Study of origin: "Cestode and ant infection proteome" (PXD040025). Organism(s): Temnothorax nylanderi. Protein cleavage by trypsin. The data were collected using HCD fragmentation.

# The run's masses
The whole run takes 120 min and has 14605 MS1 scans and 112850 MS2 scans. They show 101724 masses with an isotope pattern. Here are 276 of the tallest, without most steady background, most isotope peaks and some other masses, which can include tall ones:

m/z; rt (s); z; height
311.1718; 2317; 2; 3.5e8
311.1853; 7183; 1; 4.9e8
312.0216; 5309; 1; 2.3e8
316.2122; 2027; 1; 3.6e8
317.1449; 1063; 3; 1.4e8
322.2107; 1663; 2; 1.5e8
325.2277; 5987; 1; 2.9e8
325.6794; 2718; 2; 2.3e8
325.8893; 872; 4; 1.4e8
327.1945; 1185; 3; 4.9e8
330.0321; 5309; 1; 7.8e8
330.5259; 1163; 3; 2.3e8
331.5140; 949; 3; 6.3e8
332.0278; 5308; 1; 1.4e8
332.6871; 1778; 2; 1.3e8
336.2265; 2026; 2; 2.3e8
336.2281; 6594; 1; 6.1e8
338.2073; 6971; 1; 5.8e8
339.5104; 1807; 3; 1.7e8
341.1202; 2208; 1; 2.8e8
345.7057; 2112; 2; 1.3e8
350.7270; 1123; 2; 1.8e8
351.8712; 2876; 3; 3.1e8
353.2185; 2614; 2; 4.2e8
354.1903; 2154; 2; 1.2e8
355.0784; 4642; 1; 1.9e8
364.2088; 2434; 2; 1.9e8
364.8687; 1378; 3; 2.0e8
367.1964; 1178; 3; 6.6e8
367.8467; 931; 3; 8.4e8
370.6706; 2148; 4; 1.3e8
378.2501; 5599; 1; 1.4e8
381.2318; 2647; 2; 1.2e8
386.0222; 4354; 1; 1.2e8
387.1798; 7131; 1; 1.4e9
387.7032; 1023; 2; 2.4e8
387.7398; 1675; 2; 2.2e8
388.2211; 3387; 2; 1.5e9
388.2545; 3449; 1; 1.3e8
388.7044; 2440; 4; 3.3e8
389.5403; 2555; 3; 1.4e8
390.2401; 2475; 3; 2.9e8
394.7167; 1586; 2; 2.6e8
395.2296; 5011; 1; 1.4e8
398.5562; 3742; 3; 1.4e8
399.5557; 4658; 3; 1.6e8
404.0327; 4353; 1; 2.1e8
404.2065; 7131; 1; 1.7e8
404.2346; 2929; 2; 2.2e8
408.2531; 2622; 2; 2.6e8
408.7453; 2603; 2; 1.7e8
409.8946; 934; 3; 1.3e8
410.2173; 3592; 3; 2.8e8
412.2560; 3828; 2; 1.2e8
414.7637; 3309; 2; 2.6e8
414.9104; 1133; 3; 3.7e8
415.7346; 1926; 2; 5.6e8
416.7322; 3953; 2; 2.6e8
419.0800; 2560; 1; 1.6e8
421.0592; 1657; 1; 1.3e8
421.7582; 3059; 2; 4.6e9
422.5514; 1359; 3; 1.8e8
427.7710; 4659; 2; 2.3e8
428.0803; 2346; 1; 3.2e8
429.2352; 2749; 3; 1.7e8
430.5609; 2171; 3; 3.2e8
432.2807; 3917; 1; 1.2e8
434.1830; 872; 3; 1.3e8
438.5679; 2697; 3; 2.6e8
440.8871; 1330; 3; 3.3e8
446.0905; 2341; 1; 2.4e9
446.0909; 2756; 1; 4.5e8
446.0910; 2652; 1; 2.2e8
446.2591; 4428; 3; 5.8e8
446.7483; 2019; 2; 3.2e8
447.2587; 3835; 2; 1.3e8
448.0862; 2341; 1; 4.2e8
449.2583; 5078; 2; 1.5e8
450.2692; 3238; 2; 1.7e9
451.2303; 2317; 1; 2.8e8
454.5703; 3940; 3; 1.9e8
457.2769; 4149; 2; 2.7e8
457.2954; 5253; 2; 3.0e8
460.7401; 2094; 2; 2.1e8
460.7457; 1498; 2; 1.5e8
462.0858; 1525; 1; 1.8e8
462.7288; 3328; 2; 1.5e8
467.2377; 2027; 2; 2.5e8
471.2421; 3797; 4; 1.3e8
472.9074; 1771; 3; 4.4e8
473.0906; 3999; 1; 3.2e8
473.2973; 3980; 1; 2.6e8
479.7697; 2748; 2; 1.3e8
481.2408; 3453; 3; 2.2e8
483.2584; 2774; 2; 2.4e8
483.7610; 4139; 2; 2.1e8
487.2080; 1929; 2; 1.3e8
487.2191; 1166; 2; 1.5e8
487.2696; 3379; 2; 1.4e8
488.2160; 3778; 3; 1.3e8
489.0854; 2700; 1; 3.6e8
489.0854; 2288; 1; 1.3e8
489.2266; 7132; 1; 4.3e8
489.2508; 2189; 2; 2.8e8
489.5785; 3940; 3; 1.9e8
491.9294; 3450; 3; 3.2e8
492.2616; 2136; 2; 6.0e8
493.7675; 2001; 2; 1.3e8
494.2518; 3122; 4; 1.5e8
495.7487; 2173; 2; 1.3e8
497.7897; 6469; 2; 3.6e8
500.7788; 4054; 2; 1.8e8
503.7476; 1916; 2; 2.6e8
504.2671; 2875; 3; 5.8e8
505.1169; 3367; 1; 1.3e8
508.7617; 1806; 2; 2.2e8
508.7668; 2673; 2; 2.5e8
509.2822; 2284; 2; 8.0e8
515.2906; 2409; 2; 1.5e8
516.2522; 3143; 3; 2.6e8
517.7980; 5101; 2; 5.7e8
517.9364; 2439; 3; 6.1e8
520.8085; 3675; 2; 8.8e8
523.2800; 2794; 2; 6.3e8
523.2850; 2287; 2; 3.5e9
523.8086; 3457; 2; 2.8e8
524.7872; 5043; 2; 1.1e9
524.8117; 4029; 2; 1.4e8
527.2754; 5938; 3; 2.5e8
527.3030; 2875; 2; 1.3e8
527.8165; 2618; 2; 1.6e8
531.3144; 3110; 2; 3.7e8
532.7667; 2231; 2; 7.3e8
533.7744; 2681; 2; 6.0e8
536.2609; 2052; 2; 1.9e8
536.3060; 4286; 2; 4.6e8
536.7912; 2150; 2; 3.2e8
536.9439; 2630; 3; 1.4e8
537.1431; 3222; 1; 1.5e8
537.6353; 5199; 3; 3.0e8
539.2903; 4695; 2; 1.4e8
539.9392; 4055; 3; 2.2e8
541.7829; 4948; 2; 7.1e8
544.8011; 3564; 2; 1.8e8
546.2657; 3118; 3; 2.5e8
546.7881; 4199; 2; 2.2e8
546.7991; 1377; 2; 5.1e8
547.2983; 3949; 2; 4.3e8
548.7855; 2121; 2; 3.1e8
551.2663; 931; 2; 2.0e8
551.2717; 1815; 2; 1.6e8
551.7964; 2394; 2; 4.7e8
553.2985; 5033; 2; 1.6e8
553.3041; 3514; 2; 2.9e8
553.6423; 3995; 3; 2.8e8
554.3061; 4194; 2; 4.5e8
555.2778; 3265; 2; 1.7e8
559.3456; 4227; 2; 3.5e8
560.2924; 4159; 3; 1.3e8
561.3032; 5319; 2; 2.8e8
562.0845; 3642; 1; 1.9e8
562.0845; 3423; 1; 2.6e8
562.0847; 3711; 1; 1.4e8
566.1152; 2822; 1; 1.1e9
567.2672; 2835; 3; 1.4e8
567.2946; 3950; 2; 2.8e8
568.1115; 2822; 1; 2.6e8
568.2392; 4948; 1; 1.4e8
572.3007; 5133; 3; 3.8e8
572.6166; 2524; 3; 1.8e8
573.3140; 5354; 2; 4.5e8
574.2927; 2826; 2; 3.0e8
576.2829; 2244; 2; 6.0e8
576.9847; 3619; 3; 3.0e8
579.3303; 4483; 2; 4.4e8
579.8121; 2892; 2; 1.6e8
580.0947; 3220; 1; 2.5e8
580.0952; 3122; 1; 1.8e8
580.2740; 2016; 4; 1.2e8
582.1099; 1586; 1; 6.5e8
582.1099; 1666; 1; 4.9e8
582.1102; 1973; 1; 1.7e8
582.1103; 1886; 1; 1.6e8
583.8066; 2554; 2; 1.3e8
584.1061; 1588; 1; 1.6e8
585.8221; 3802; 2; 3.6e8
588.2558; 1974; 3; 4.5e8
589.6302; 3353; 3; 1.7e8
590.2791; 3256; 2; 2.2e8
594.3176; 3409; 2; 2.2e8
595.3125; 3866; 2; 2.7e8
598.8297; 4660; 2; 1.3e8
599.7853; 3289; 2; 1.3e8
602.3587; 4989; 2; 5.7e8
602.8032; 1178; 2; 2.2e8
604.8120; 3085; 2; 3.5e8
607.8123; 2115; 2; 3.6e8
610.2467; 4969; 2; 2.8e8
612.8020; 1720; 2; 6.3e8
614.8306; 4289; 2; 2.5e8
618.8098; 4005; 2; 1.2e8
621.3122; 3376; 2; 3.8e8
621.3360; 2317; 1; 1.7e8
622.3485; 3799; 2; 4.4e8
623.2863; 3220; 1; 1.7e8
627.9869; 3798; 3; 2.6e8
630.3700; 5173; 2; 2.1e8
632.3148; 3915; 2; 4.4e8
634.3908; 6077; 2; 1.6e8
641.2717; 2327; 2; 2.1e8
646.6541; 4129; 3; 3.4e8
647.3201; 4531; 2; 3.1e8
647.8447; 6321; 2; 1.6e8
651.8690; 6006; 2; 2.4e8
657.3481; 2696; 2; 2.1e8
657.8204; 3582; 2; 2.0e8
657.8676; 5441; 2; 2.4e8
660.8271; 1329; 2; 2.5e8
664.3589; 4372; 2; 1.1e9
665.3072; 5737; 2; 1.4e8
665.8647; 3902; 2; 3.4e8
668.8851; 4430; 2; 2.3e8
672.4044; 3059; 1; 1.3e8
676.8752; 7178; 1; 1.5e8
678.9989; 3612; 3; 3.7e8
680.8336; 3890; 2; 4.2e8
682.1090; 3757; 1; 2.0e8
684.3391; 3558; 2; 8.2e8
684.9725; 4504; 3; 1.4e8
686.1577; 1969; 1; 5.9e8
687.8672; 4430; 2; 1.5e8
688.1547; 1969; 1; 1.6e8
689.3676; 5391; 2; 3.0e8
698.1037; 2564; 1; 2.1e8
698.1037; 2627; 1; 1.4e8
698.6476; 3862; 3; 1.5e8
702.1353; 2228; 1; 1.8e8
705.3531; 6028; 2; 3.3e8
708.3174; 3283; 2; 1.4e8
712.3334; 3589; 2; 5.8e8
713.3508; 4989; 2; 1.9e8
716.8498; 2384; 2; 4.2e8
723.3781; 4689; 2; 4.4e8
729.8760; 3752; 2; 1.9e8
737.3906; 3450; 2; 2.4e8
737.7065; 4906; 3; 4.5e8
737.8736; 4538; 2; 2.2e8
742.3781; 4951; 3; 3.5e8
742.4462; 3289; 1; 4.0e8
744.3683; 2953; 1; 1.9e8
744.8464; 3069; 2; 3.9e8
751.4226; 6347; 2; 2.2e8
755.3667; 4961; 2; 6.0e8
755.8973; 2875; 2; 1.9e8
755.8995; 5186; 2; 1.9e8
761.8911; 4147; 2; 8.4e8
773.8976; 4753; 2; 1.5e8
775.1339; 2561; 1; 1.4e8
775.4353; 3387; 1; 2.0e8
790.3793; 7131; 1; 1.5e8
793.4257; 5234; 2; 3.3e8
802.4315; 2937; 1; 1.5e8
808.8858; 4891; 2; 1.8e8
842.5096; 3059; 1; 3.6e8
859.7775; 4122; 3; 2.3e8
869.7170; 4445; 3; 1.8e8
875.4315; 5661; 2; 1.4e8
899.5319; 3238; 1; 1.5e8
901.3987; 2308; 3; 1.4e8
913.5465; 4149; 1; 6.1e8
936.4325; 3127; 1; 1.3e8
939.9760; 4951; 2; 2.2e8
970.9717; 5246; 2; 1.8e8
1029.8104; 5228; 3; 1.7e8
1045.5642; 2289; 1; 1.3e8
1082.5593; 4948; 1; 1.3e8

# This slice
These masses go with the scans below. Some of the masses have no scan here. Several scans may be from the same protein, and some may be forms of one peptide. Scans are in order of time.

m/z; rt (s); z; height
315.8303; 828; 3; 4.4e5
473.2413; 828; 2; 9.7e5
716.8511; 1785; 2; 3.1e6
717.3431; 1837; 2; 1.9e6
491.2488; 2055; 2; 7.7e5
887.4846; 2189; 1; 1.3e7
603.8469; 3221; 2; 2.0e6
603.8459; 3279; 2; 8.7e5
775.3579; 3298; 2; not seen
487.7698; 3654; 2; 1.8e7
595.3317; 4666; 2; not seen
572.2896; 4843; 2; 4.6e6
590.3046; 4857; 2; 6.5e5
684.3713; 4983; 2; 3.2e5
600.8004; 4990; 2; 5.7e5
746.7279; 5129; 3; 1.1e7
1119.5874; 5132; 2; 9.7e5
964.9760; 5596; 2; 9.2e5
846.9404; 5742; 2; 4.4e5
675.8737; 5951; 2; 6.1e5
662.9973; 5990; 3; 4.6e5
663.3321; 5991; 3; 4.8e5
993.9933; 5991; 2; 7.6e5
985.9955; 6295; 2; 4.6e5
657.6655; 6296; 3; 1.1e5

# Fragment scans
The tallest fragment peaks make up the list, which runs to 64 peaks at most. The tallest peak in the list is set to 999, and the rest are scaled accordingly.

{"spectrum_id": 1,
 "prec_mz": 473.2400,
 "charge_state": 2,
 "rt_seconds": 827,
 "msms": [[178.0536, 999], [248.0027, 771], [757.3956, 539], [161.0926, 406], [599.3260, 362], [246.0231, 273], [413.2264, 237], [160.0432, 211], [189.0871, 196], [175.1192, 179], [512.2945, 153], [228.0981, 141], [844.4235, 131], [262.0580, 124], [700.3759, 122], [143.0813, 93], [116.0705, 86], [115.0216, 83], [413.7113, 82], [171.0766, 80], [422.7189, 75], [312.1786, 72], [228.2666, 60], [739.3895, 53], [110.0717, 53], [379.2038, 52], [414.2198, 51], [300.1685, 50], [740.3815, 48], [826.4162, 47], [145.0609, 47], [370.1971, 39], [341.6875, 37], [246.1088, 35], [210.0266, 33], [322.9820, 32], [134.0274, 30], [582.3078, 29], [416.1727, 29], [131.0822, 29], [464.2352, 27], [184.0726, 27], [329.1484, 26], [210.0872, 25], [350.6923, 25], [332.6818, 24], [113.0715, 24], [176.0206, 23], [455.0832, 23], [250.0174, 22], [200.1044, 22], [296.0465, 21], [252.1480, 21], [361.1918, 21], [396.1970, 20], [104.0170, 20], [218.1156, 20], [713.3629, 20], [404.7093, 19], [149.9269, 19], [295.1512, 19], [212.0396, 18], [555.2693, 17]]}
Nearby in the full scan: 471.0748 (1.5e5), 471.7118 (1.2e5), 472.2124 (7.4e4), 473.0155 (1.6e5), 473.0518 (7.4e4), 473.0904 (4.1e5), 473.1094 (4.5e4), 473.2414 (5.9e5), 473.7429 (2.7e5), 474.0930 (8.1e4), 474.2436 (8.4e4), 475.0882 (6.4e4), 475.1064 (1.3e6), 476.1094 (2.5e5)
Annotated peaks: {"y1+": 175.1192, "y2+": 312.1786, "y3+": 413.2264, "y4+": 512.2945, "y5+": 599.3260, "y5++": 300.1685, "y6+": 700.3759, "y6++": 350.6923, "y7+": 757.3956, "y7++": 379.2038, "y8+": 844.4235, "y8++": 422.7189, "b2+": 189.0871, "b3+": 246.1088, "y2-NH3+": 295.1512, "y3-NH3+": 396.1970, "y6-H2O++": 341.6875, "y7-H2O+": 739.3895, "y7-H2O++": 370.1971, "y8-H2O+": 826.4162, "y8-H2O++": 413.7113, "b2-H2O+": 171.0766, "b3-H2O+": 228.0981, "b4-H2O+": 329.1484, "a2+": 161.0926, "a3+": 218.1156, "prec-H2O++": 464.2352, "internal SG": 145.0609, "H immonium": 110.0717}
Leading candidate: TSGTSVTHR (confidence 0.99)
Source protein: Uncharacterized protein LOC112465267 isoform X1 (LOC112465267, A0A6J1R0J8, Temnothorax curvispinosus)

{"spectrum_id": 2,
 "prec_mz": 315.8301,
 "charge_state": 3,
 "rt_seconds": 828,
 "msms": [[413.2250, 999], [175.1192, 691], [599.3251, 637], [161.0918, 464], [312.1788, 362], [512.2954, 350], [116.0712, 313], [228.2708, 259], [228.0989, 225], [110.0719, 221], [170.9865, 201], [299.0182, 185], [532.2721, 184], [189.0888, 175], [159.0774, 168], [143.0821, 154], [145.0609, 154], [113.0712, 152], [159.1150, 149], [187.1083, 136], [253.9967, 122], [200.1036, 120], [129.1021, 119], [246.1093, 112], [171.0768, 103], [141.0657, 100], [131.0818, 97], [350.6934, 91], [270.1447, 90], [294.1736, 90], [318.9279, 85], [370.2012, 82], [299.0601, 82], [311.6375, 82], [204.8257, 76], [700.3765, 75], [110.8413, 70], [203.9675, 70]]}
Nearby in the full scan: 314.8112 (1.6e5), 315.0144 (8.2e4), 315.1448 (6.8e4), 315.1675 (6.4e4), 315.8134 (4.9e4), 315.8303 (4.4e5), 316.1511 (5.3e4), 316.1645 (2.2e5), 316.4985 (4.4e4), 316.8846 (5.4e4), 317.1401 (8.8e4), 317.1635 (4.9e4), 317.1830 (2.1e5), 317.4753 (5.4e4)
The same neutral mass as scan 1, in a different charge state and at about the same time. Shared peaks include that scan's b3+, y1+, y2+, y3+, y4+, y5+, y6+ and y6++.
Annotated peaks: {"y1+": 175.1192, "y2+": 312.1788, "y3+": 413.2250, "y4+": 512.2954, "y5+": 599.3251, "y6+": 700.3765, "y6++": 350.6934, "b2+": 189.0888, "b3+": 246.1093, "y7-H2O++": 370.2012, "b2-H2O+": 171.0768, "b3-H2O+": 228.0989, "a2+": 161.0918, "internal GT-CO": 131.0818, "internal GT-H2O": 141.0657, "internal SG": 145.0609, "internal GT": 159.0774, "internal SV-CO": 159.1150, "internal SV": 187.1083, "H immonium": 110.0719}
Leading candidate: TSGTSVTHR (confidence 0.99)
Source protein: Uncharacterized protein LOC112465267 isoform X1 (LOC112465267, A0A6J1R0J8, Temnothorax curvispinosus)

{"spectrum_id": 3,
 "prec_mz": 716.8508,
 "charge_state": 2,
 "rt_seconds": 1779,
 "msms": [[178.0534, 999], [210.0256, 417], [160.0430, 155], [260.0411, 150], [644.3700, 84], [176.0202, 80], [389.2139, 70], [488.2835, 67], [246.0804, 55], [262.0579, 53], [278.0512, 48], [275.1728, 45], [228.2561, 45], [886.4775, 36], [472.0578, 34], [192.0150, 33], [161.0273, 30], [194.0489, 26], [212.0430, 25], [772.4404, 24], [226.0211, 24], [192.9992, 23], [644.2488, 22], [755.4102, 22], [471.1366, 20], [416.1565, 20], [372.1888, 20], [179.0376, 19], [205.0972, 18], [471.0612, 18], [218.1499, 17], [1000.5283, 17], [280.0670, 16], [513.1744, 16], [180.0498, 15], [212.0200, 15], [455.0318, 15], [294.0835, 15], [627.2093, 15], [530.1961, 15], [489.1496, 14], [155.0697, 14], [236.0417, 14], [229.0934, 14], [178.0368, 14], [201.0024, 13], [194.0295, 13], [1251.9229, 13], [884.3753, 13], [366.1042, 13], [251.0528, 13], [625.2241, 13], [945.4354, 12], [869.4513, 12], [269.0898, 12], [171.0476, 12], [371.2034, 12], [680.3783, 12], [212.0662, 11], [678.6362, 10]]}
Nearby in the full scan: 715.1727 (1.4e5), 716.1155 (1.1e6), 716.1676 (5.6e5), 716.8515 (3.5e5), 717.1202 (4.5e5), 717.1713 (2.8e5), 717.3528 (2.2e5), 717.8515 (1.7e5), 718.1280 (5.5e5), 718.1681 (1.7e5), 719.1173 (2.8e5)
Annotated peaks: {"y2+": 218.1499, "y3+": 275.1728, "y4+": 389.2139, "y5+": 488.2835, "y7+": 644.3700, "y8+": 772.4404, "y9+": 886.4775, "y10+": 1000.5283, "b2+": 205.0972, "b9+": 945.4354, "y4-H2O+": 371.2034, "y4-NH3+": 372.1888, "y8-NH3+": 755.4102, "y9-NH3+": 869.4513, "b4-NH3+": 416.1565, "b5-NH3+": 530.1961, "b6-NH3+": 644.2488}
Leading candidate: FGNNNNQGVVNGAK (confidence 0.99)
Source protein: Uncharacterized protein LOC112465267 isoform X1 (LOC112465267, A0A6J1R0J8, Temnothorax curvispinosus)

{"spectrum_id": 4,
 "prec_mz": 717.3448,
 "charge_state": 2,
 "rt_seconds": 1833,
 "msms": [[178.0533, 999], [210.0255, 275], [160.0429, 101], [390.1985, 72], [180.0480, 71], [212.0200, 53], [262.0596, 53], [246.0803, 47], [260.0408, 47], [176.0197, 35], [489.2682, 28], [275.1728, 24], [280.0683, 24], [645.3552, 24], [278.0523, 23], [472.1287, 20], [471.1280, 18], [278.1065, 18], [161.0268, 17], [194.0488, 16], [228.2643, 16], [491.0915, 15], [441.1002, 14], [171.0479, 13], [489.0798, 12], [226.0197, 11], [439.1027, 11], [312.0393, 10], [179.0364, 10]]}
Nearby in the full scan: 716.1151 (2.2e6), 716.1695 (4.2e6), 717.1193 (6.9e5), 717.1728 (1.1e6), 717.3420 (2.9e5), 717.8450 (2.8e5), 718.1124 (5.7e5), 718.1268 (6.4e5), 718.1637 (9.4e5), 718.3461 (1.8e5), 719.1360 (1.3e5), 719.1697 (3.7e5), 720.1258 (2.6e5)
Against scan 3, the neutral mass is about 0.99 Da heavier. Shared peaks include that scan's y3+. Moved by the same mass: scan 3's y4+ to 390.1985, y5+ to 489.2682, y7+ to 645.3552.
Annotated peaks: {"y3+": 275.1728, "y4+": 390.1985, "y5+": 489.2682, "y7+": 645.3552}
Leading candidate: FGNNNNQGVVN[Deamidated]GAK (confidence 0.85)
Source protein: Uncharacterized protein LOC112465267 isoform X1 (LOC112465267, A0A6J1R0J8, Temnothorax curvispinosus)

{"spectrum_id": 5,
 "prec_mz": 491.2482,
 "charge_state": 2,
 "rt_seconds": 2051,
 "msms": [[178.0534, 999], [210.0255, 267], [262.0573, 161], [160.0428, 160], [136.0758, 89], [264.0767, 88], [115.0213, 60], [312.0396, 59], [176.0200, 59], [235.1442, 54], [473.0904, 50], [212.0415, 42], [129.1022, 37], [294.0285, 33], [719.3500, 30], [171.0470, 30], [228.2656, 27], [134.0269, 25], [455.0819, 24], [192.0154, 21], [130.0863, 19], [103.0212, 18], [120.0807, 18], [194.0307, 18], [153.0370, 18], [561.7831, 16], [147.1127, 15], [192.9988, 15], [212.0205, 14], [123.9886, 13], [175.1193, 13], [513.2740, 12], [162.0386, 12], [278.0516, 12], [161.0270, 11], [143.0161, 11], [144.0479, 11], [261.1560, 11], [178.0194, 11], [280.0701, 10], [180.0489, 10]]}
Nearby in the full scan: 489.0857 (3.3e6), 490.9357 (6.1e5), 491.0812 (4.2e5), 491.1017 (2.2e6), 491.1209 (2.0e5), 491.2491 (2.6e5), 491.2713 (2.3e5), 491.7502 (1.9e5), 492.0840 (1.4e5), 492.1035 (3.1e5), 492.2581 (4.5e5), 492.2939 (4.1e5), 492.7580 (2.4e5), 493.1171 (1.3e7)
Annotated peaks: {"y1+": 147.1127, "y2+": 261.1560, "y6+": 719.3500, "y1-H2O+": 129.1022, "y1-NH3+": 130.0863, "a2+": 235.1442, "Y immonium": 136.0758}
Leading candidate: YVSLEENK (confidence 0.90)
Source protein: Uncharacterized protein LOC112465267 isoform X1 (LOC112465267, A0A6J1R0J8, Temnothorax curvispinosus)

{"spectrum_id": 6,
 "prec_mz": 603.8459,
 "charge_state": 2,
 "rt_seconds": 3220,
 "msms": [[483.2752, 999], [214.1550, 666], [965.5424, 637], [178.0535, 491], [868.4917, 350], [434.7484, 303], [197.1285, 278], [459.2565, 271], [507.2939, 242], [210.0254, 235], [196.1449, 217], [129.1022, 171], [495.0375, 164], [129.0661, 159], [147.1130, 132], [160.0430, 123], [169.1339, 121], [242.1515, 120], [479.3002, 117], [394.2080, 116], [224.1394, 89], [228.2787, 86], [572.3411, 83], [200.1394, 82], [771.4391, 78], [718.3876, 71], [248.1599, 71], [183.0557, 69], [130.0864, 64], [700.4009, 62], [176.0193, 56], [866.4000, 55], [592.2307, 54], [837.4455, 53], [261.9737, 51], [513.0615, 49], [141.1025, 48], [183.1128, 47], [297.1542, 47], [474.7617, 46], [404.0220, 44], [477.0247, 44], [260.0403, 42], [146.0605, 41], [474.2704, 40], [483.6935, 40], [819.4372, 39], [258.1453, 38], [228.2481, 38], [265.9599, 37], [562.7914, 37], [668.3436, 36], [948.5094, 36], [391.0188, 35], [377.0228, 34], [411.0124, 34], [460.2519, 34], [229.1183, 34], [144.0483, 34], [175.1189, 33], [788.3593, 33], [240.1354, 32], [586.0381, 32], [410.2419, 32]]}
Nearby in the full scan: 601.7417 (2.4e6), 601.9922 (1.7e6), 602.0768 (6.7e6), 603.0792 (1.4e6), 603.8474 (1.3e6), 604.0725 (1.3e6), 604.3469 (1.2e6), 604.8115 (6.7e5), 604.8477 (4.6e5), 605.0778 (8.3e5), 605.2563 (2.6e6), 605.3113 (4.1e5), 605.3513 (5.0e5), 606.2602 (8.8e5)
Annotated peaks: {"y1+": 147.1130, "y2+": 248.1599, "y4+": 459.2565, "y5+": 572.3411, "y6+": 700.4009, "y7+": 771.4391, "y8+": 868.4917, "y8++": 434.7484, "y9+": 965.5424, "y9++": 483.2752, "b2+": 242.1515, "b5+": 507.2939, "y1-H2O+": 129.1022, "y1-NH3+": 130.0864, "y9-NH3+": 948.5094, "y9-H2O++": 474.2704, "y9-NH3++": 474.7617, "b2-H2O+": 224.1394, "a2+": 214.1550, "a5+": 479.3002, "internal PAQ": 297.1542, "internal PPAQ": 394.2080, "internal PAQL": 410.2419}
Leading candidate: QIPPAQLPNTK (confidence 0.99)
Source protein: Uncharacterized protein LOC112465267 isoform X1 (LOC112465267, A0A6J1R0J8, Temnothorax curvispinosus)

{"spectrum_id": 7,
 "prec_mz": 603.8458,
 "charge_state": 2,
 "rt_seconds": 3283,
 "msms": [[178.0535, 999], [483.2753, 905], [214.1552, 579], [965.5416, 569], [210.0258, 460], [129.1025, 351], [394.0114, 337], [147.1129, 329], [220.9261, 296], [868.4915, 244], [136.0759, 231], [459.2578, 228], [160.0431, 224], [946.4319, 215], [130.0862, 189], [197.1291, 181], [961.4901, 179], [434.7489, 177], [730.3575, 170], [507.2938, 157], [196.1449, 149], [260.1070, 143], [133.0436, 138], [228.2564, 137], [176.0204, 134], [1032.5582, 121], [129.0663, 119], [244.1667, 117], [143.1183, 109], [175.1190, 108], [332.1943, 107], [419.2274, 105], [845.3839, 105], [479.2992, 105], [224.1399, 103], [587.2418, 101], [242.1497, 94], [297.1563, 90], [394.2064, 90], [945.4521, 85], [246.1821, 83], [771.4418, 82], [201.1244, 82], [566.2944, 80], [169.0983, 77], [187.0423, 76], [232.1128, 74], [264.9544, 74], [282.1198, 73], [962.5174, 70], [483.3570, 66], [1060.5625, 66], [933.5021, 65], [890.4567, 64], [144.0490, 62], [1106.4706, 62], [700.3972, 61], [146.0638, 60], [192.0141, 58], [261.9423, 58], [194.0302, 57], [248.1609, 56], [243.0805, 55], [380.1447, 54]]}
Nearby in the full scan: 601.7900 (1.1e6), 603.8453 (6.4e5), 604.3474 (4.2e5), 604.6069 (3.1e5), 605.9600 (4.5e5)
The same precursor as scan 6. Shared peaks include that scan's y2+, y4+, y6+, y7+, y8+, y8++, y9+ and y9++.
Annotated peaks: {"y1+": 147.1129, "y2+": 248.1609, "y4+": 459.2578, "y6+": 700.3972, "y7+": 771.4418, "y8+": 868.4915, "y8++": 434.7489, "y9+": 965.5416, "y9++": 483.2753, "b2+": 242.1497, "b5+": 507.2938, "y1-H2O+": 129.1025, "y1-NH3+": 130.0862, "b2-H2O+": 224.1399, "b4-NH3+": 419.2274, "a2+": 214.1552, "a5+": 479.2992, "internal PAQ": 297.1563, "internal PPAQ": 394.2064}
Leading candidate: QIPPAQLPNTK (confidence 0.99)
Source protein: Uncharacterized protein LOC112465267 isoform X1 (LOC112465267, A0A6J1R0J8, Temnothorax curvispinosus)

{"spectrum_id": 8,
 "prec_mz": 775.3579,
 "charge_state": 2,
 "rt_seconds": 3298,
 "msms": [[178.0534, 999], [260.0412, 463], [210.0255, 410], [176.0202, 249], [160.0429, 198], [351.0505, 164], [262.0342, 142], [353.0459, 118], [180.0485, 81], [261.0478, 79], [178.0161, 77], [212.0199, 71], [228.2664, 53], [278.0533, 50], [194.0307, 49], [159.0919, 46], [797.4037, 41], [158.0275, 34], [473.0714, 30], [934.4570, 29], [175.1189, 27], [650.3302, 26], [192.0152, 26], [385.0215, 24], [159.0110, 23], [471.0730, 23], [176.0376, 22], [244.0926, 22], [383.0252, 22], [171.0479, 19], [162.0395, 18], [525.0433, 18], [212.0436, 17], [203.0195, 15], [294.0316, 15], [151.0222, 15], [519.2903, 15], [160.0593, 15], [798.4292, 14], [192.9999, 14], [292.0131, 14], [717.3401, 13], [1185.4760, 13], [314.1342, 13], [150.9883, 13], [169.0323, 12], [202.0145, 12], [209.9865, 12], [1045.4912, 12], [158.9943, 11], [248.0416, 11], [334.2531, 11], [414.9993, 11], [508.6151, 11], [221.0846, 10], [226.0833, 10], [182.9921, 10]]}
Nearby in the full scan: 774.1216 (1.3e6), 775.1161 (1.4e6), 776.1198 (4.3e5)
Annotated peaks: {"y1+": 175.1189, "y5+": 519.2903, "y6+": 650.3302, "y7+": 797.4037, "y8+": 934.4570, "y9-NH3+": 1045.4912, "b10-NH3+": 1185.4760, "W immonium": 159.0919}
Leading candidate: GEWNQHFMATATR via the M+1 peak (confidence 0.75)
Source protein: Uncharacterized protein LOC112465267 isoform X1 (LOC112465267, A0A6J1R0J8, Temnothorax curvispinosus), if the peptide is right

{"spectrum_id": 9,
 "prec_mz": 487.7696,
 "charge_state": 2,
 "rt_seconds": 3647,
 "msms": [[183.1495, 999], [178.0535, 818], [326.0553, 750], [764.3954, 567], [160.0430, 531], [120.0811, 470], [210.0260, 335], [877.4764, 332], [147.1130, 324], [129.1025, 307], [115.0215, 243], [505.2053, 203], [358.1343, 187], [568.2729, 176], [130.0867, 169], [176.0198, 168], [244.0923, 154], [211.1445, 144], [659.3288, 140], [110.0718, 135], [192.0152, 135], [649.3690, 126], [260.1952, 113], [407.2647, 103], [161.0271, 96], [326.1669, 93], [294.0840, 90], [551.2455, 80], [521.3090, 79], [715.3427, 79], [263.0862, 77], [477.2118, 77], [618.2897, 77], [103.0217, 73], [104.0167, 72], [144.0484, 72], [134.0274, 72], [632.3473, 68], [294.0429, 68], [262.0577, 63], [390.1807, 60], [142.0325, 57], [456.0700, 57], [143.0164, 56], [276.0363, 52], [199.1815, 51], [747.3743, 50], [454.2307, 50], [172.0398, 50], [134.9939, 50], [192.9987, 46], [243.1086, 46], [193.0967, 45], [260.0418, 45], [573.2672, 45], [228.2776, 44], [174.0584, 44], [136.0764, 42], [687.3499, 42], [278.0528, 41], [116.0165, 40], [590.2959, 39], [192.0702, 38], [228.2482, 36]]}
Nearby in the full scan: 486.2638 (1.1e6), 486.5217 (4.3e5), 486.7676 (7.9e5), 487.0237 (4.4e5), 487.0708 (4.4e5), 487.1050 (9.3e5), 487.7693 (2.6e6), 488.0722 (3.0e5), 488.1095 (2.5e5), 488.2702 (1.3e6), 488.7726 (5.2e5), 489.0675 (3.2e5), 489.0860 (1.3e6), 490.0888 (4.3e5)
Annotated peaks: {"y1+": 147.1130, "y2+": 260.1952, "y3+": 407.2647, "y4+": 521.3090, "y5+": 649.3690, "y6+": 764.3954, "y7+": 877.4764, "b2+": 211.1445, "b4+": 454.2307, "b5+": 568.2729, "b6+": 715.3427, "y1-H2O+": 129.1025, "y1-NH3+": 130.0867, "y5-NH3+": 632.3473, "y6-NH3+": 747.3743, "b5-NH3+": 551.2455, "a2+": 183.1495, "a6+": 687.3499, "internal QN": 243.1086, "internal DQ": 244.0923, "internal DQN": 358.1343, "internal QNF": 390.1807, "internal DQNF": 505.2053, "F immonium": 120.0811}
Leading candidate: PIDQNFLK (confidence 0.99)
Source protein: Uncharacterized protein LOC112465267 isoform X1 (LOC112465267, A0A6J1R0J8, Temnothorax curvispinosus)

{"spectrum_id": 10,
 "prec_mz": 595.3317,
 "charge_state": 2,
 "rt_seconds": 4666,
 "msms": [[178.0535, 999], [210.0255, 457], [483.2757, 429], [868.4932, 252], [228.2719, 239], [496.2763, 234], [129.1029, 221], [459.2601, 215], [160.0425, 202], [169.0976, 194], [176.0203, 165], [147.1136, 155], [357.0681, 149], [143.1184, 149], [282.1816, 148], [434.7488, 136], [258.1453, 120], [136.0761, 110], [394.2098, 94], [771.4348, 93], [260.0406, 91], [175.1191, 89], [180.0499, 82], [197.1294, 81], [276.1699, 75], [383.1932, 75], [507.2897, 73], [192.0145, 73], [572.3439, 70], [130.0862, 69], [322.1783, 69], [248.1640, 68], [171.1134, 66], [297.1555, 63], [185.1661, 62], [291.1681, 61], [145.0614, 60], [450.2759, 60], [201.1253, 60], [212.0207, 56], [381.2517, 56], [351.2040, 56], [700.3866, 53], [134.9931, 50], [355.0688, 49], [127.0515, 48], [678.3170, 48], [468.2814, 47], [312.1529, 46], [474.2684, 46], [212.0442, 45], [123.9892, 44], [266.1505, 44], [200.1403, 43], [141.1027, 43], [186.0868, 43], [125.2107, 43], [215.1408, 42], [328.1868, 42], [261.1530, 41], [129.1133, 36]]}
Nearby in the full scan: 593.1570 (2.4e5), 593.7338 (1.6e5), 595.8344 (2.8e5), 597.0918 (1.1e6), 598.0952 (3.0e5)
Relative to scan 7, this peptide measures about 17.03 Da lighter. Recurring here: scan 7's y1+, y2+, y4+, y7+, y8+, y8++ and y9++.
Annotated peaks: {"y1+": 147.1136, "y2+": 248.1640, "y4+": 459.2601, "y5+": 572.3439, "y7+": 771.4348, "y8+": 868.4932, "y8++": 434.7488, "y9++": 483.2757, "b3+": 322.1783, "y1-H2O+": 129.1029, "y1-NH3+": 130.0862, "y9-H2O++": 474.2684, "a2+": 197.1294, "internal PPA": 266.1505, "internal PAQ": 297.1555, "internal PPAQ": 394.2098}
Leading candidate: [Gln->pyro-Glu]-QIPPAQLPNTK (confidence 0.99)
Source protein: Uncharacterized protein LOC112465267 isoform X1 (LOC112465267, A0A6J1R0J8, Temnothorax curvispinosus)

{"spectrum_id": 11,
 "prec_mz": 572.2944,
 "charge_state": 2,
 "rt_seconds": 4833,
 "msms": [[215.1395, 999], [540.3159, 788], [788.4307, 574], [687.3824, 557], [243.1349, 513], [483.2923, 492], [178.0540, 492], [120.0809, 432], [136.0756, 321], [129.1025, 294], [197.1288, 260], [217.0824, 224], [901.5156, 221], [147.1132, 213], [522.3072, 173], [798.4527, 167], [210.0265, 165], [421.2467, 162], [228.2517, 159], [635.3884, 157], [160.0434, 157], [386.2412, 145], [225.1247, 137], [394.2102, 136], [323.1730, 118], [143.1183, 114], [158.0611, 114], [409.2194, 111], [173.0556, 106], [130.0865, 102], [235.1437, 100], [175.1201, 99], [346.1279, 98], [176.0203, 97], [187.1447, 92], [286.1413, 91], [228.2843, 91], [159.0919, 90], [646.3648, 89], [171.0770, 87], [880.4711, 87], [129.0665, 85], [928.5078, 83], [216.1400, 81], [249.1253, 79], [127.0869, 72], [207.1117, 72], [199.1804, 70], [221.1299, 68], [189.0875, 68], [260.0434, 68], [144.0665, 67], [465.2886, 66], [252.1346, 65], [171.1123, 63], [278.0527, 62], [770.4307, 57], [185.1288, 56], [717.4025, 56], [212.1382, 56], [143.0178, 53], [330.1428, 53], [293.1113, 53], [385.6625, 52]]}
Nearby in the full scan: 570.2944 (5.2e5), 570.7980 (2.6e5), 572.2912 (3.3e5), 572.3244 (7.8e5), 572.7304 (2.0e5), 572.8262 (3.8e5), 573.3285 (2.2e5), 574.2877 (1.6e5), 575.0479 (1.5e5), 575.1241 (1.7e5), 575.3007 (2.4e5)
Annotated peaks: {"y1+": 175.1201, "y3+": 409.2194, "y4+": 522.3072, "y5+": 635.3884, "y6+": 798.4527, "b2+": 217.0824, "b3+": 346.1279, "a2+": 189.0875, "F immonium": 120.0809, "Y immonium": 136.0756}
Leading candidate: TDEYLIFSR (confidence 0.90)
Source protein: Uncharacterized protein LOC112465267 isoform X1 (LOC112465267, A0A6J1R0J8, Temnothorax curvispinosus)

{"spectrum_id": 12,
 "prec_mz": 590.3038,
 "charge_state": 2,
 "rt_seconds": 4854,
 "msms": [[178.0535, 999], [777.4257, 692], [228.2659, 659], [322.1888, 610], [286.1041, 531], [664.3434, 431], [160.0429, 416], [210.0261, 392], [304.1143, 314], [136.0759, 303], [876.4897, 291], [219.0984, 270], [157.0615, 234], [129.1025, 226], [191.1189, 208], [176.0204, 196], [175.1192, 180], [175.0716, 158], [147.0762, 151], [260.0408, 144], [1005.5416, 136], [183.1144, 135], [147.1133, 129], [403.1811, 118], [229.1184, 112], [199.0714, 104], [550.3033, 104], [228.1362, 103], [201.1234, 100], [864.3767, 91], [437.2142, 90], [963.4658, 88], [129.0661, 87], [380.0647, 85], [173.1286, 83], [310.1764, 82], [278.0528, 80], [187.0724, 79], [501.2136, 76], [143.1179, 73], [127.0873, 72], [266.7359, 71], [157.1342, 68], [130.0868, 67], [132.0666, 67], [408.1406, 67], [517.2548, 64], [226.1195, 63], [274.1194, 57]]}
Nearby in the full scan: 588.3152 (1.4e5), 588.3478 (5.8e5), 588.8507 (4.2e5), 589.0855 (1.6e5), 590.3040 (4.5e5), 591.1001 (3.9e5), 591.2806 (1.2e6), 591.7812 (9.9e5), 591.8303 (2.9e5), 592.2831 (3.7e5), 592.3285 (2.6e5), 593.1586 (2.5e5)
Annotated peaks: {"y1+": 175.1192, "y2+": 322.1888, "y3+": 437.2142, "y4+": 550.3033, "y5+": 664.3434, "y6+": 777.4257, "y7+": 876.4897, "y8+": 1005.5416, "b2+": 175.0716, "b3+": 304.1143, "b4+": 403.1811, "b2-H2O+": 157.0615, "b3-H2O+": 286.1041, "a2+": 147.0762, "internal EV-CO": 201.1234, "internal IN": 228.1362, "internal EV": 229.1184}
Leading candidate: SSEVINLDFR (confidence 0.99)
Source protein: Uncharacterized protein LOC112465267 isoform X1 (LOC112465267, A0A6J1R0J8, Temnothorax curvispinosus)

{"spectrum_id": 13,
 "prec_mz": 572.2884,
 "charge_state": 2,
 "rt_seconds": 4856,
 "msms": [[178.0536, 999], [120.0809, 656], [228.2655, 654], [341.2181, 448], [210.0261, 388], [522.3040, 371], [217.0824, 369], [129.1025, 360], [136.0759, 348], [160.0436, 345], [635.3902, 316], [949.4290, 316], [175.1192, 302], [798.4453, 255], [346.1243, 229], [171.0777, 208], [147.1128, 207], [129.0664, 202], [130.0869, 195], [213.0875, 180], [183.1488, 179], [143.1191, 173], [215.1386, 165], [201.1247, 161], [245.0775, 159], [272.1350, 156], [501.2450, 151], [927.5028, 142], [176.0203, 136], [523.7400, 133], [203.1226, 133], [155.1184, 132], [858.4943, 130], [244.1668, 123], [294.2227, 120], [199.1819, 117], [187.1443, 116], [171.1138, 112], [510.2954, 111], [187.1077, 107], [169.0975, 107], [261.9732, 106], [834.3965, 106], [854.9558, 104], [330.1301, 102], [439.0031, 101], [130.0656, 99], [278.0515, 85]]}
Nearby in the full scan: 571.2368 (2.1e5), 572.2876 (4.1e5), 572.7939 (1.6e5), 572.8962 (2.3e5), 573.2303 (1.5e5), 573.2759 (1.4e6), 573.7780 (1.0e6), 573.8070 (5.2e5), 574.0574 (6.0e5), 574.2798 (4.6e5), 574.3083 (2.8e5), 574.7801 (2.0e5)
The same precursor as scan 11 and at about the same time. The peaks in common include scan 11's b2+, b3+, y1+, y4+, y5+ and y6+.
Annotated peaks: {"y1+": 175.1192, "y4+": 522.3040, "y5+": 635.3902, "y6+": 798.4453, "y7+": 927.5028, "b2+": 217.0824, "b3+": 346.1243, "F immonium": 120.0809, "Y immonium": 136.0759}
Leading candidate: TDEYLIFSR (confidence 0.99)
Source protein: Uncharacterized protein LOC112465267 isoform X1 (LOC112465267, A0A6J1R0J8, Temnothorax curvispinosus)

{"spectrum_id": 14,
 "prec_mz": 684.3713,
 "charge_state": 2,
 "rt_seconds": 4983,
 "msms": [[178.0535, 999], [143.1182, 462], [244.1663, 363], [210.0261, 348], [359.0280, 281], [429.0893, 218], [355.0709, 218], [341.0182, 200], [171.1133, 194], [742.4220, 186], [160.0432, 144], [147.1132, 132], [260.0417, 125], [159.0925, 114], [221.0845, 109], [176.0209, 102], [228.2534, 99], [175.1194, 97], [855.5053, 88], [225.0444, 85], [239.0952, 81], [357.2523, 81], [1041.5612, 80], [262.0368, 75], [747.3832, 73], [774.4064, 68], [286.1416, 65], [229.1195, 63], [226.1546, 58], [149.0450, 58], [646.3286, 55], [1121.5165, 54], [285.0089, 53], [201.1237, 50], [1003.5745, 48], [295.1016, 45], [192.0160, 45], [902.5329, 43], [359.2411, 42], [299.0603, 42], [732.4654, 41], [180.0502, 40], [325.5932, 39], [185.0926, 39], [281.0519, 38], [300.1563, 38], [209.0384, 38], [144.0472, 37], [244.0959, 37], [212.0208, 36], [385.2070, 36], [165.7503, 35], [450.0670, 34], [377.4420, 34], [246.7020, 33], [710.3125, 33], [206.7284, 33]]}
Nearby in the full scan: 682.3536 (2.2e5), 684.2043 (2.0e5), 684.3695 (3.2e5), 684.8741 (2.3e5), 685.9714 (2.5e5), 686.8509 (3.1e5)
Annotated peaks: {"y1+": 147.1132, "y2+": 244.1663, "y3+": 357.2523, "y6+": 732.4654, "b2+": 171.1133, "b3+": 300.1563, "y2-H2O+": 226.1546, "y8-CH4SO+": 902.5329, "a2+": 143.1182}
Leading candidate: GLETSM[Oxidation]YVLLPK via the M+1 peak (confidence 0.99)
Source protein: Uncharacterized protein LOC112465267 isoform X1 (LOC112465267, A0A6J1R0J8, Temnothorax curvispinosus)

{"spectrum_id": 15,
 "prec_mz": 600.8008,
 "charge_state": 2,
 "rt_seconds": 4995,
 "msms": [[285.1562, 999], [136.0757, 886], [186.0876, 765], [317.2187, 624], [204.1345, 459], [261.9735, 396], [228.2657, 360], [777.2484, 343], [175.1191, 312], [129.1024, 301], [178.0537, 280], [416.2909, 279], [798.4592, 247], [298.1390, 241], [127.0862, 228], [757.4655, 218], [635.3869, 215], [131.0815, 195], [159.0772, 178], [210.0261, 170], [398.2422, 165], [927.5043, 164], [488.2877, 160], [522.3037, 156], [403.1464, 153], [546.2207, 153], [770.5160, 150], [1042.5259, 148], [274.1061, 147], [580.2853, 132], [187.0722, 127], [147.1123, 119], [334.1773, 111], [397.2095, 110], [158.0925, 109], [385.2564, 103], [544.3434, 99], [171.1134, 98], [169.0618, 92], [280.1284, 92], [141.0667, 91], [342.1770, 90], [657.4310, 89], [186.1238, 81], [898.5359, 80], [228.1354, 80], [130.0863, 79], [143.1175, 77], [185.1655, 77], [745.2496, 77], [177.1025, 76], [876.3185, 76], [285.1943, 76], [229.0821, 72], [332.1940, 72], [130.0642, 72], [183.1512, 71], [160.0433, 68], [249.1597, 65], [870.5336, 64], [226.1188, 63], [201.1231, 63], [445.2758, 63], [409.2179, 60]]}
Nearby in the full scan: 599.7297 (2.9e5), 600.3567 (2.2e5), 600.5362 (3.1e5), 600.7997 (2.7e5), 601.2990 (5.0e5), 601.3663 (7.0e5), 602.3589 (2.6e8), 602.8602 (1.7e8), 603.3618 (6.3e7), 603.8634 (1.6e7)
Compared with scan 11, this peptide measures about 57.01 Da heavier. The peaks in common include scan 11's y1+, y3+, y4+, y5+ and y6+. Moved by the same mass: that scan's b3+ to 403.1464.
Annotated peaks: {"y1+": 175.1191, "y3+": 409.2179, "y4+": 522.3037, "y5+": 635.3869, "y6+": 798.4592, "y7+": 927.5043, "y8+": 1042.5259, "b1+": 159.0772, "b2+": 274.1061, "b3+": 403.1464, "y1-NH3+": 158.0925, "a1+": 131.0815, "Y immonium": 136.0757}
Leading candidate: [Carbamidomethyl]-TDEYLIFSR (confidence 0.80)
Source protein: Uncharacterized protein LOC112465267 isoform X1 (LOC112465267, A0A6J1R0J8, Temnothorax curvispinosus), if the peptide is right

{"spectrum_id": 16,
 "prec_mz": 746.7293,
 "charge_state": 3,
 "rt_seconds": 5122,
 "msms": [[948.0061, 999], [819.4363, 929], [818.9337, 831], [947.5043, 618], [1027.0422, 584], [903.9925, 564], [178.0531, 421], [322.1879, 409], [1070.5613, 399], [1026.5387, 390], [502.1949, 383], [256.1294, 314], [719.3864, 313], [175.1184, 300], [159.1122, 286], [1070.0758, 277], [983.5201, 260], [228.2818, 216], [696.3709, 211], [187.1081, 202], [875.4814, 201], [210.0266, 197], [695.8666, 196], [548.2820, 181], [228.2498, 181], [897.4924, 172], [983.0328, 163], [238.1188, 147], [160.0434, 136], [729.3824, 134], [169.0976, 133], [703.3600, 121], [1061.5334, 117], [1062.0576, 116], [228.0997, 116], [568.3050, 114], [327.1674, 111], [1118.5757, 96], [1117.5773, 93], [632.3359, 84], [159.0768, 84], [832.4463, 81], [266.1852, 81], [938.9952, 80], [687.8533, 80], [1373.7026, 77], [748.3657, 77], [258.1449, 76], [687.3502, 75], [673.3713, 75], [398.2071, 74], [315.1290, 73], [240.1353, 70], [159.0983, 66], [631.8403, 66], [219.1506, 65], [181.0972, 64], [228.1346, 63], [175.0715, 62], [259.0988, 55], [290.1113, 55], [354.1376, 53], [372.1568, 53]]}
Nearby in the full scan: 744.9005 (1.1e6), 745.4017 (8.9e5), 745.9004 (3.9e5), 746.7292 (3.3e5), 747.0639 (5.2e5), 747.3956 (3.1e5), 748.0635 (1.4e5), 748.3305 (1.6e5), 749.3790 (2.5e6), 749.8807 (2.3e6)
Annotated peaks: {"y1+": 175.1184, "y2+": 322.1879, "y4+": 548.2820, "y10++": 631.8403, "y11++": 695.8666, "y13++": 818.9337, "y14++": 875.4814, "y15++": 903.9925, "y16++": 947.5043, "y17++": 983.0328, "y18++": 1026.5387, "b2+": 187.1081, "y5-NH3+": 687.3502, "y7-NH3+": 897.4924, "y9-NH3+": 1117.5773, "y11-NH3+": 1373.7026, "y16-NH3++": 938.9952, "y19-NH3++": 1061.5334, "b2-H2O+": 169.0976, "b3-H2O+": 256.1294, "b4-H2O+": 327.1674, "a2+": 159.1122, "internal SA": 159.0768, "internal SS": 175.0715, "internal VQ": 228.1346, "internal SGI-H2O": 240.1353, "internal SGI": 258.1449, "y10++ 13C": 632.3359, "y11++ 13C": 696.3709, "y13++ 13C": 819.4363, "y16++ 13C": 948.0061, "y18++ 13C": 1027.0422, "y9-NH3+ 13C": 1118.5757}
Leading candidate: VSSASGIFVQQGYPIRPEFR (confidence 0.99)
Source protein: Uncharacterized protein LOC112465267 isoform X1 (LOC112465267, A0A6J1R0J8, Temnothorax curvispinosus)

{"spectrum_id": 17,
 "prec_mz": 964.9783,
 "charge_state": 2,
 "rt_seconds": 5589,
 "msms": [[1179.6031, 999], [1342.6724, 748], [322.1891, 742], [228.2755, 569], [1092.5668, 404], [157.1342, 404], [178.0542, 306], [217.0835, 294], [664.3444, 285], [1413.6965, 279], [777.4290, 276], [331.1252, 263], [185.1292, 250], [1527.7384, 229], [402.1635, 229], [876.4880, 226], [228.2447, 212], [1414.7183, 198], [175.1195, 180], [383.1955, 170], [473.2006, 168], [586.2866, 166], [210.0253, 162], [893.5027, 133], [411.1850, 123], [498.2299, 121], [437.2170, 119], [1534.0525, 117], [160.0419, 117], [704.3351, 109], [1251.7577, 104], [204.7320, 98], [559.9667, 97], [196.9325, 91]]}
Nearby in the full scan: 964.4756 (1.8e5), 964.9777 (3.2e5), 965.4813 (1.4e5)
Annotated peaks: {"y1+": 175.1195, "y2+": 322.1891, "y3+": 437.2170, "y5+": 664.3444, "y6+": 777.4290, "y7+": 876.4880, "y9+": 1092.5668, "y10+": 1179.6031, "y11+": 1342.6724, "y12+": 1413.6965, "y13+": 1527.7384, "b2+": 185.1292, "b6+": 586.2866, "b4-H2O+": 383.1955, "a2+": 157.1342, "internal SE": 217.0835, "internal SEN": 331.1252, "internal SENA": 402.1635}
Leading candidate: AISENAYSSEVINLDFR via the M+1 peak (confidence 0.99)
Source protein: Uncharacterized protein LOC112465267 isoform X1 (LOC112465267, A0A6J1R0J8, Temnothorax curvispinosus)

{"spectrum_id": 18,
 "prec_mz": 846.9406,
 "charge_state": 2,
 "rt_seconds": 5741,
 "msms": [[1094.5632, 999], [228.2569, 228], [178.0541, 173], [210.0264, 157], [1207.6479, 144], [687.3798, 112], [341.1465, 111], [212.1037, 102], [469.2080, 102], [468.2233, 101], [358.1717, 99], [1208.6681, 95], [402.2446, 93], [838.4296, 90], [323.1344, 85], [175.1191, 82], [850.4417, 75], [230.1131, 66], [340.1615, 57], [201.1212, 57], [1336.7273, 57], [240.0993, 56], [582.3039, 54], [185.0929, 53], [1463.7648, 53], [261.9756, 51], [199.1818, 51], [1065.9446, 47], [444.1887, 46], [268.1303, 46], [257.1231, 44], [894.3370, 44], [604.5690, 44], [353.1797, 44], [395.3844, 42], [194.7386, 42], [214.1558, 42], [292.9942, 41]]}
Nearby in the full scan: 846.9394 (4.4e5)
Annotated peaks: {"y1+": 175.1191, "y3+": 402.2446, "y6+": 687.3798, "y7+": 850.4417, "y9+": 1094.5632, "y10+": 1207.6479, "y12+": 1463.7648, "b2+": 230.1131, "b3+": 358.1717, "b2-H2O+": 212.1037, "b3-H2O+": 340.1615, "b3-NH3+": 341.1465, "b4-H2O+": 468.2233, "b4-NH3+": 469.2080, "prec-NH3++": 838.4296, "internal QQ": 257.1231}
Leading candidate: QTQQLPFYGLDNLR (confidence 0.99)
Source protein: Uncharacterized protein LOC112465267 isoform X1 (LOC112465267, A0A6J1R0J8, Temnothorax curvispinosus)

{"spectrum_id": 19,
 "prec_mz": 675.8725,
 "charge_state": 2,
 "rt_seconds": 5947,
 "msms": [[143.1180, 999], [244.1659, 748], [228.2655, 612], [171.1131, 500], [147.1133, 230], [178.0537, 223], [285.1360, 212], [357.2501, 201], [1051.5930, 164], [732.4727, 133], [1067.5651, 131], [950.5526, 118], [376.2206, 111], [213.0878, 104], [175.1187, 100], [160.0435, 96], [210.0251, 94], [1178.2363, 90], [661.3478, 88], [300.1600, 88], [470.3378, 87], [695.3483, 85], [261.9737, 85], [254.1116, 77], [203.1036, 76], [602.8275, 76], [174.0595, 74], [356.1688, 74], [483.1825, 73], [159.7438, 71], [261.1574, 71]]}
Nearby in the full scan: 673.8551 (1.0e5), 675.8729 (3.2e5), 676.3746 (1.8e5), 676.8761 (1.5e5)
Annotated peaks: {"y1+": 147.1133, "y2+": 244.1659, "y3+": 357.2501, "y4+": 470.3378, "y6+": 732.4727, "y8+": 950.5526, "y9+": 1051.5930, "b2+": 171.1131, "b3+": 300.1600, "a2+": 143.1180}
Leading candidate: GLETSMYVLLPK (confidence 0.99)
Source protein: Uncharacterized protein LOC112465267 isoform X1 (LOC112465267, A0A6J1R0J8, Temnothorax curvispinosus)

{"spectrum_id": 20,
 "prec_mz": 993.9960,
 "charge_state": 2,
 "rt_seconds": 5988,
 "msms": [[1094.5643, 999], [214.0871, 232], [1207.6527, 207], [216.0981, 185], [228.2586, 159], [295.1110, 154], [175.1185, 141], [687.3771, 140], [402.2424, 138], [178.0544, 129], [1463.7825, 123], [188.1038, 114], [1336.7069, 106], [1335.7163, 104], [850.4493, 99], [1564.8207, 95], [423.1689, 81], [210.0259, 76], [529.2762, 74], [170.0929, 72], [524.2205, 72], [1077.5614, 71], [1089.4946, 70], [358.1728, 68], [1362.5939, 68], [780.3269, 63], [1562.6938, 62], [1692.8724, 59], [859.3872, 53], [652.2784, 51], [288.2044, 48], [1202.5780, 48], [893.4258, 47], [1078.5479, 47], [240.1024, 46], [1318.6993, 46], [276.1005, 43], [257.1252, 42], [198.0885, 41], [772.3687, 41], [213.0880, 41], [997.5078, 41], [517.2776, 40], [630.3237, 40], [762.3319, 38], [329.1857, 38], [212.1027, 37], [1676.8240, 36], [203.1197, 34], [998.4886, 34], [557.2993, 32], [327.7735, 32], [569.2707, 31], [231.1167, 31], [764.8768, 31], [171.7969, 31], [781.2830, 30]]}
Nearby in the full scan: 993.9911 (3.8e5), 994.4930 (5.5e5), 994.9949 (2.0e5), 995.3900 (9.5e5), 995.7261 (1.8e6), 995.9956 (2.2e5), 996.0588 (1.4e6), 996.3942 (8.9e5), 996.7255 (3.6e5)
Against scan 18, this peptide measures about 294.11 Da heavier. Shared peaks include scan 18's y1+, y3+, y6+, y7+, y9+, y10+ and y12+. Moved by the same mass: that scan's b2+ to 524.2205 (b4+ here), b3+ to 652.2784 (b5+ here).
Annotated peaks: {"y1+": 175.1185, "y2+": 288.2044, "y3+": 402.2424, "y4+": 517.2776, "y6+": 687.3771, "y7+": 850.4493, "y8+": 997.5078, "y9+": 1094.5643, "y10+": 1207.6527, "y11+": 1335.7163, "y12+": 1463.7825, "y13+": 1564.8207, "y14+": 1692.8724, "b2+": 295.1110, "b3+": 423.1689, "b4+": 524.2205, "b5+": 652.2784, "b6+": 780.3269, "b7+": 893.4258, "y11-NH3+": 1318.6993, "b6-H2O+": 762.3319, "internal QQ": 257.1252, "internal M[Oxidation]Q": 276.1005, "internal QTQ": 358.1728}
Leading candidate: FM[Oxidation]QTQQLPFYGLDNLR (confidence 0.99)
Source protein: Uncharacterized protein LOC112465267 isoform X1 (LOC112465267, A0A6J1R0J8, Temnothorax curvispinosus)

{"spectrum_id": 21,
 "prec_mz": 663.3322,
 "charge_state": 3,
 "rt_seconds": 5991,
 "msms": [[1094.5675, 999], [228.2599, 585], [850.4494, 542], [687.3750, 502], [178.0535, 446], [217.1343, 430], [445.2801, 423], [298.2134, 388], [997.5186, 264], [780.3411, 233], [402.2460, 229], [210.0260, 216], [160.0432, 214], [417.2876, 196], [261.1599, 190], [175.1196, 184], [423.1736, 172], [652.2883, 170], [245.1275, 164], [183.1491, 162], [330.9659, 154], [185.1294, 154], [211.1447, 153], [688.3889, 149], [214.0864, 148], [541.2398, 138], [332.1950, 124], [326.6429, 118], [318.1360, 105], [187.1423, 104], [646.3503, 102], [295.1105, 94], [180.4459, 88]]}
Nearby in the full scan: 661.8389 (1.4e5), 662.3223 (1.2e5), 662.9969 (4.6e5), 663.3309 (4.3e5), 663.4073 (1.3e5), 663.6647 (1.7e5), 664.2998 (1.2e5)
Annotated peaks: {"y1+": 175.1196, "y3+": 402.2460, "y6+": 687.3750, "y7+": 850.4494, "y8+": 997.5186, "y9+": 1094.5675, "b2+": 295.1105, "b3+": 423.1736, "b5+": 652.2883, "b6+": 780.3411, "internal LP-CO": 183.1491, "internal LP": 211.1447}
Leading candidate: FM[Oxidation]QTQQLPFYGLDNLR via the M+1 peak (confidence 0.99)
Source protein: Uncharacterized protein LOC112465267 isoform X1 (LOC112465267, A0A6J1R0J8, Temnothorax curvispinosus)

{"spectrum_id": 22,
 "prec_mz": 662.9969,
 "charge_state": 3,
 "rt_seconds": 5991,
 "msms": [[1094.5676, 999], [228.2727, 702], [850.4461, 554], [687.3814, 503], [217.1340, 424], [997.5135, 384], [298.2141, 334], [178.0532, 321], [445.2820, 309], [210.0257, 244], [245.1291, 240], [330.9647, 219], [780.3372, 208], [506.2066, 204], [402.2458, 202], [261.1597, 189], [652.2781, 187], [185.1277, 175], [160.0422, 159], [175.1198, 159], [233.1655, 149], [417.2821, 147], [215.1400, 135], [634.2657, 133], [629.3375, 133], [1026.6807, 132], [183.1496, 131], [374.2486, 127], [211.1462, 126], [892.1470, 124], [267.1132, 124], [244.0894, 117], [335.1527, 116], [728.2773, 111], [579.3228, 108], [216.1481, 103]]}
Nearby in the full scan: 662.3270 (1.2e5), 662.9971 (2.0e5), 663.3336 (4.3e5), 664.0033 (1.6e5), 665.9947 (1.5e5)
The same neutral mass as scan 20, at another charge and at about the same time. Recurring here: scan 20's b5+, b6+, y1+, y3+, y6+, y7+, y8+ and y9+.
Annotated peaks: {"y1+": 175.1198, "y3+": 402.2458, "y6+": 687.3814, "y7+": 850.4461, "y8+": 997.5135, "y9+": 1094.5676, "b5+": 652.2781, "b6+": 780.3372, "b4-H2O+": 506.2066, "b5-H2O+": 634.2657, "internal LP-CO": 183.1496, "internal LP": 211.1462, "internal PF-CO": 217.1340, "internal PF": 245.1291}
Leading candidate: FM[Oxidation]QTQQLPFYGLDNLR (confidence 0.99)
Source protein: Uncharacterized protein LOC112465267 isoform X1 (LOC112465267, A0A6J1R0J8, Temnothorax curvispinosus)

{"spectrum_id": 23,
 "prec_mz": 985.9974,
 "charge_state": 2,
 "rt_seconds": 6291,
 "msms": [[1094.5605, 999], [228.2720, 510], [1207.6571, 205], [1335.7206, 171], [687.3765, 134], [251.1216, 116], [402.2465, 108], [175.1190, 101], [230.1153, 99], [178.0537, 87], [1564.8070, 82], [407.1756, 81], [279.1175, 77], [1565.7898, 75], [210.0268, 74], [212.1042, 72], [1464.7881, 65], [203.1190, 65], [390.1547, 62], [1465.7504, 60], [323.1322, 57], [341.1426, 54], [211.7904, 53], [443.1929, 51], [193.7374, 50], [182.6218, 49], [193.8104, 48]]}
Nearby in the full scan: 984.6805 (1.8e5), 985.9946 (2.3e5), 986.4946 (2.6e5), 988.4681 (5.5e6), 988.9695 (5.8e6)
Relative to scan 22, the neutral mass is about 15.99 Da lighter. The peaks in common include scan 22's y1+, y3+, y6+ and y9+.
Annotated peaks: {"y1+": 175.1190, "y3+": 402.2465, "y6+": 687.3765, "y9+": 1094.5605, "y10+": 1207.6571, "y11+": 1335.7206, "y13+": 1564.8070, "b2+": 279.1175, "b3+": 407.1756, "b3-NH3+": 390.1547, "a2+": 251.1216, "internal QT-H2O": 212.1042, "internal QT": 230.1153}
Leading candidate: FMQTQQLPFYGLDNLR (confidence 0.99)
Source protein: Uncharacterized protein LOC112465267 isoform X1 (LOC112465267, A0A6J1R0J8, Temnothorax curvispinosus)

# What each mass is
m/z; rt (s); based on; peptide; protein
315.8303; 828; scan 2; TSGTSVTHR; Uncharacterized protein LOC112465267 isoform X1 (A0A6J1R0J8)
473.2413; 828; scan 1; TSGTSVTHR; Uncharacterized protein LOC112465267 isoform X1 (A0A6J1R0J8)
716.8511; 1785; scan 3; FGNNNNQGVVNGAK; Uncharacterized protein LOC112465267 isoform X1 (A0A6J1R0J8)
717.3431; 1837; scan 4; FGNNNNQGVVN[Deamidated]GAK; Uncharacterized protein LOC112465267 isoform X1 (A0A6J1R0J8)
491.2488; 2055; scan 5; YVSLEENK; Uncharacterized protein LOC112465267 isoform X1 (A0A6J1R0J8)
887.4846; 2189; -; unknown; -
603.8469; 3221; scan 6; QIPPAQLPNTK; Uncharacterized protein LOC112465267 isoform X1 (A0A6J1R0J8)
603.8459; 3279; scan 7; QIPPAQLPNTK; Uncharacterized protein LOC112465267 isoform X1 (A0A6J1R0J8)
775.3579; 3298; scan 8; GEWNQHFMATATR via the M+1 peak (uncertain); Uncharacterized protein LOC112465267 isoform X1 (A0A6J1R0J8), if the peptide is right
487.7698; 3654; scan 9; PIDQNFLK; Uncharacterized protein LOC112465267 isoform X1 (A0A6J1R0J8)
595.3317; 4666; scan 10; [Gln->pyro-Glu]-QIPPAQLPNTK; Uncharacterized protein LOC112465267 isoform X1 (A0A6J1R0J8)
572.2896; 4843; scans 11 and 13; TDEYLIFSR; Uncharacterized protein LOC112465267 isoform X1 (A0A6J1R0J8)
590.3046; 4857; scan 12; SSEVINLDFR; Uncharacterized protein LOC112465267 isoform X1 (A0A6J1R0J8)
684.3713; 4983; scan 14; GLETSM[Oxidation]YVLLPK via the M+1 peak; Uncharacterized protein LOC112465267 isoform X1 (A0A6J1R0J8)
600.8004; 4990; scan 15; [Carbamidomethyl]-TDEYLIFSR (uncertain); Uncharacterized protein LOC112465267 isoform X1 (A0A6J1R0J8), if the peptide is right
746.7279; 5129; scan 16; VSSASGIFVQQGYPIRPEFR; Uncharacterized protein LOC112465267 isoform X1 (A0A6J1R0J8)
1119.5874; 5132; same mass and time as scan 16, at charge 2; VSSASGIFVQQGYPIRPEFR; Uncharacterized protein LOC112465267 isoform X1 (A0A6J1R0J8)
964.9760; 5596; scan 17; AISENAYSSEVINLDFR via the M+1 peak; Uncharacterized protein LOC112465267 isoform X1 (A0A6J1R0J8)
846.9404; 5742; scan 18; QTQQLPFYGLDNLR; Uncharacterized protein LOC112465267 isoform X1 (A0A6J1R0J8)
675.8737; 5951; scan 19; GLETSMYVLLPK; Uncharacterized protein LOC112465267 isoform X1 (A0A6J1R0J8)
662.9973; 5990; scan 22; FM[Oxidation]QTQQLPFYGLDNLR; Uncharacterized protein LOC112465267 isoform X1 (A0A6J1R0J8)
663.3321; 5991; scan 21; FM[Oxidation]QTQQLPFYGLDNLR via the M+1 peak; Uncharacterized protein LOC112465267 isoform X1 (A0A6J1R0J8)
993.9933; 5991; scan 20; FM[Oxidation]QTQQLPFYGLDNLR; Uncharacterized protein LOC112465267 isoform X1 (A0A6J1R0J8)
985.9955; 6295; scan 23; FMQTQQLPFYGLDNLR; Uncharacterized protein LOC112465267 isoform X1 (A0A6J1R0J8)
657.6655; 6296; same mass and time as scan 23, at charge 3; FMQTQQLPFYGLDNLR; Uncharacterized protein LOC112465267 isoform X1 (A0A6J1R0J8)

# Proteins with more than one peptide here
- Scans 1, 2, 3, 4, 5, 6, 7, 9, 10, 11, 12, 13, 14, 16, 17, 18, 19, 20, 21, 22 and 23: 12 peptides of Uncharacterized protein LOC112465267 isoform X1 (LOC112465267, A0A6J1R0J8, Temnothorax curvispinosus). These scans cover residues 130-138, 209-245, 345-356, 533-566, 637-644 and 662-685 of its 767 residues. Scans 8 and 15 may belong here too.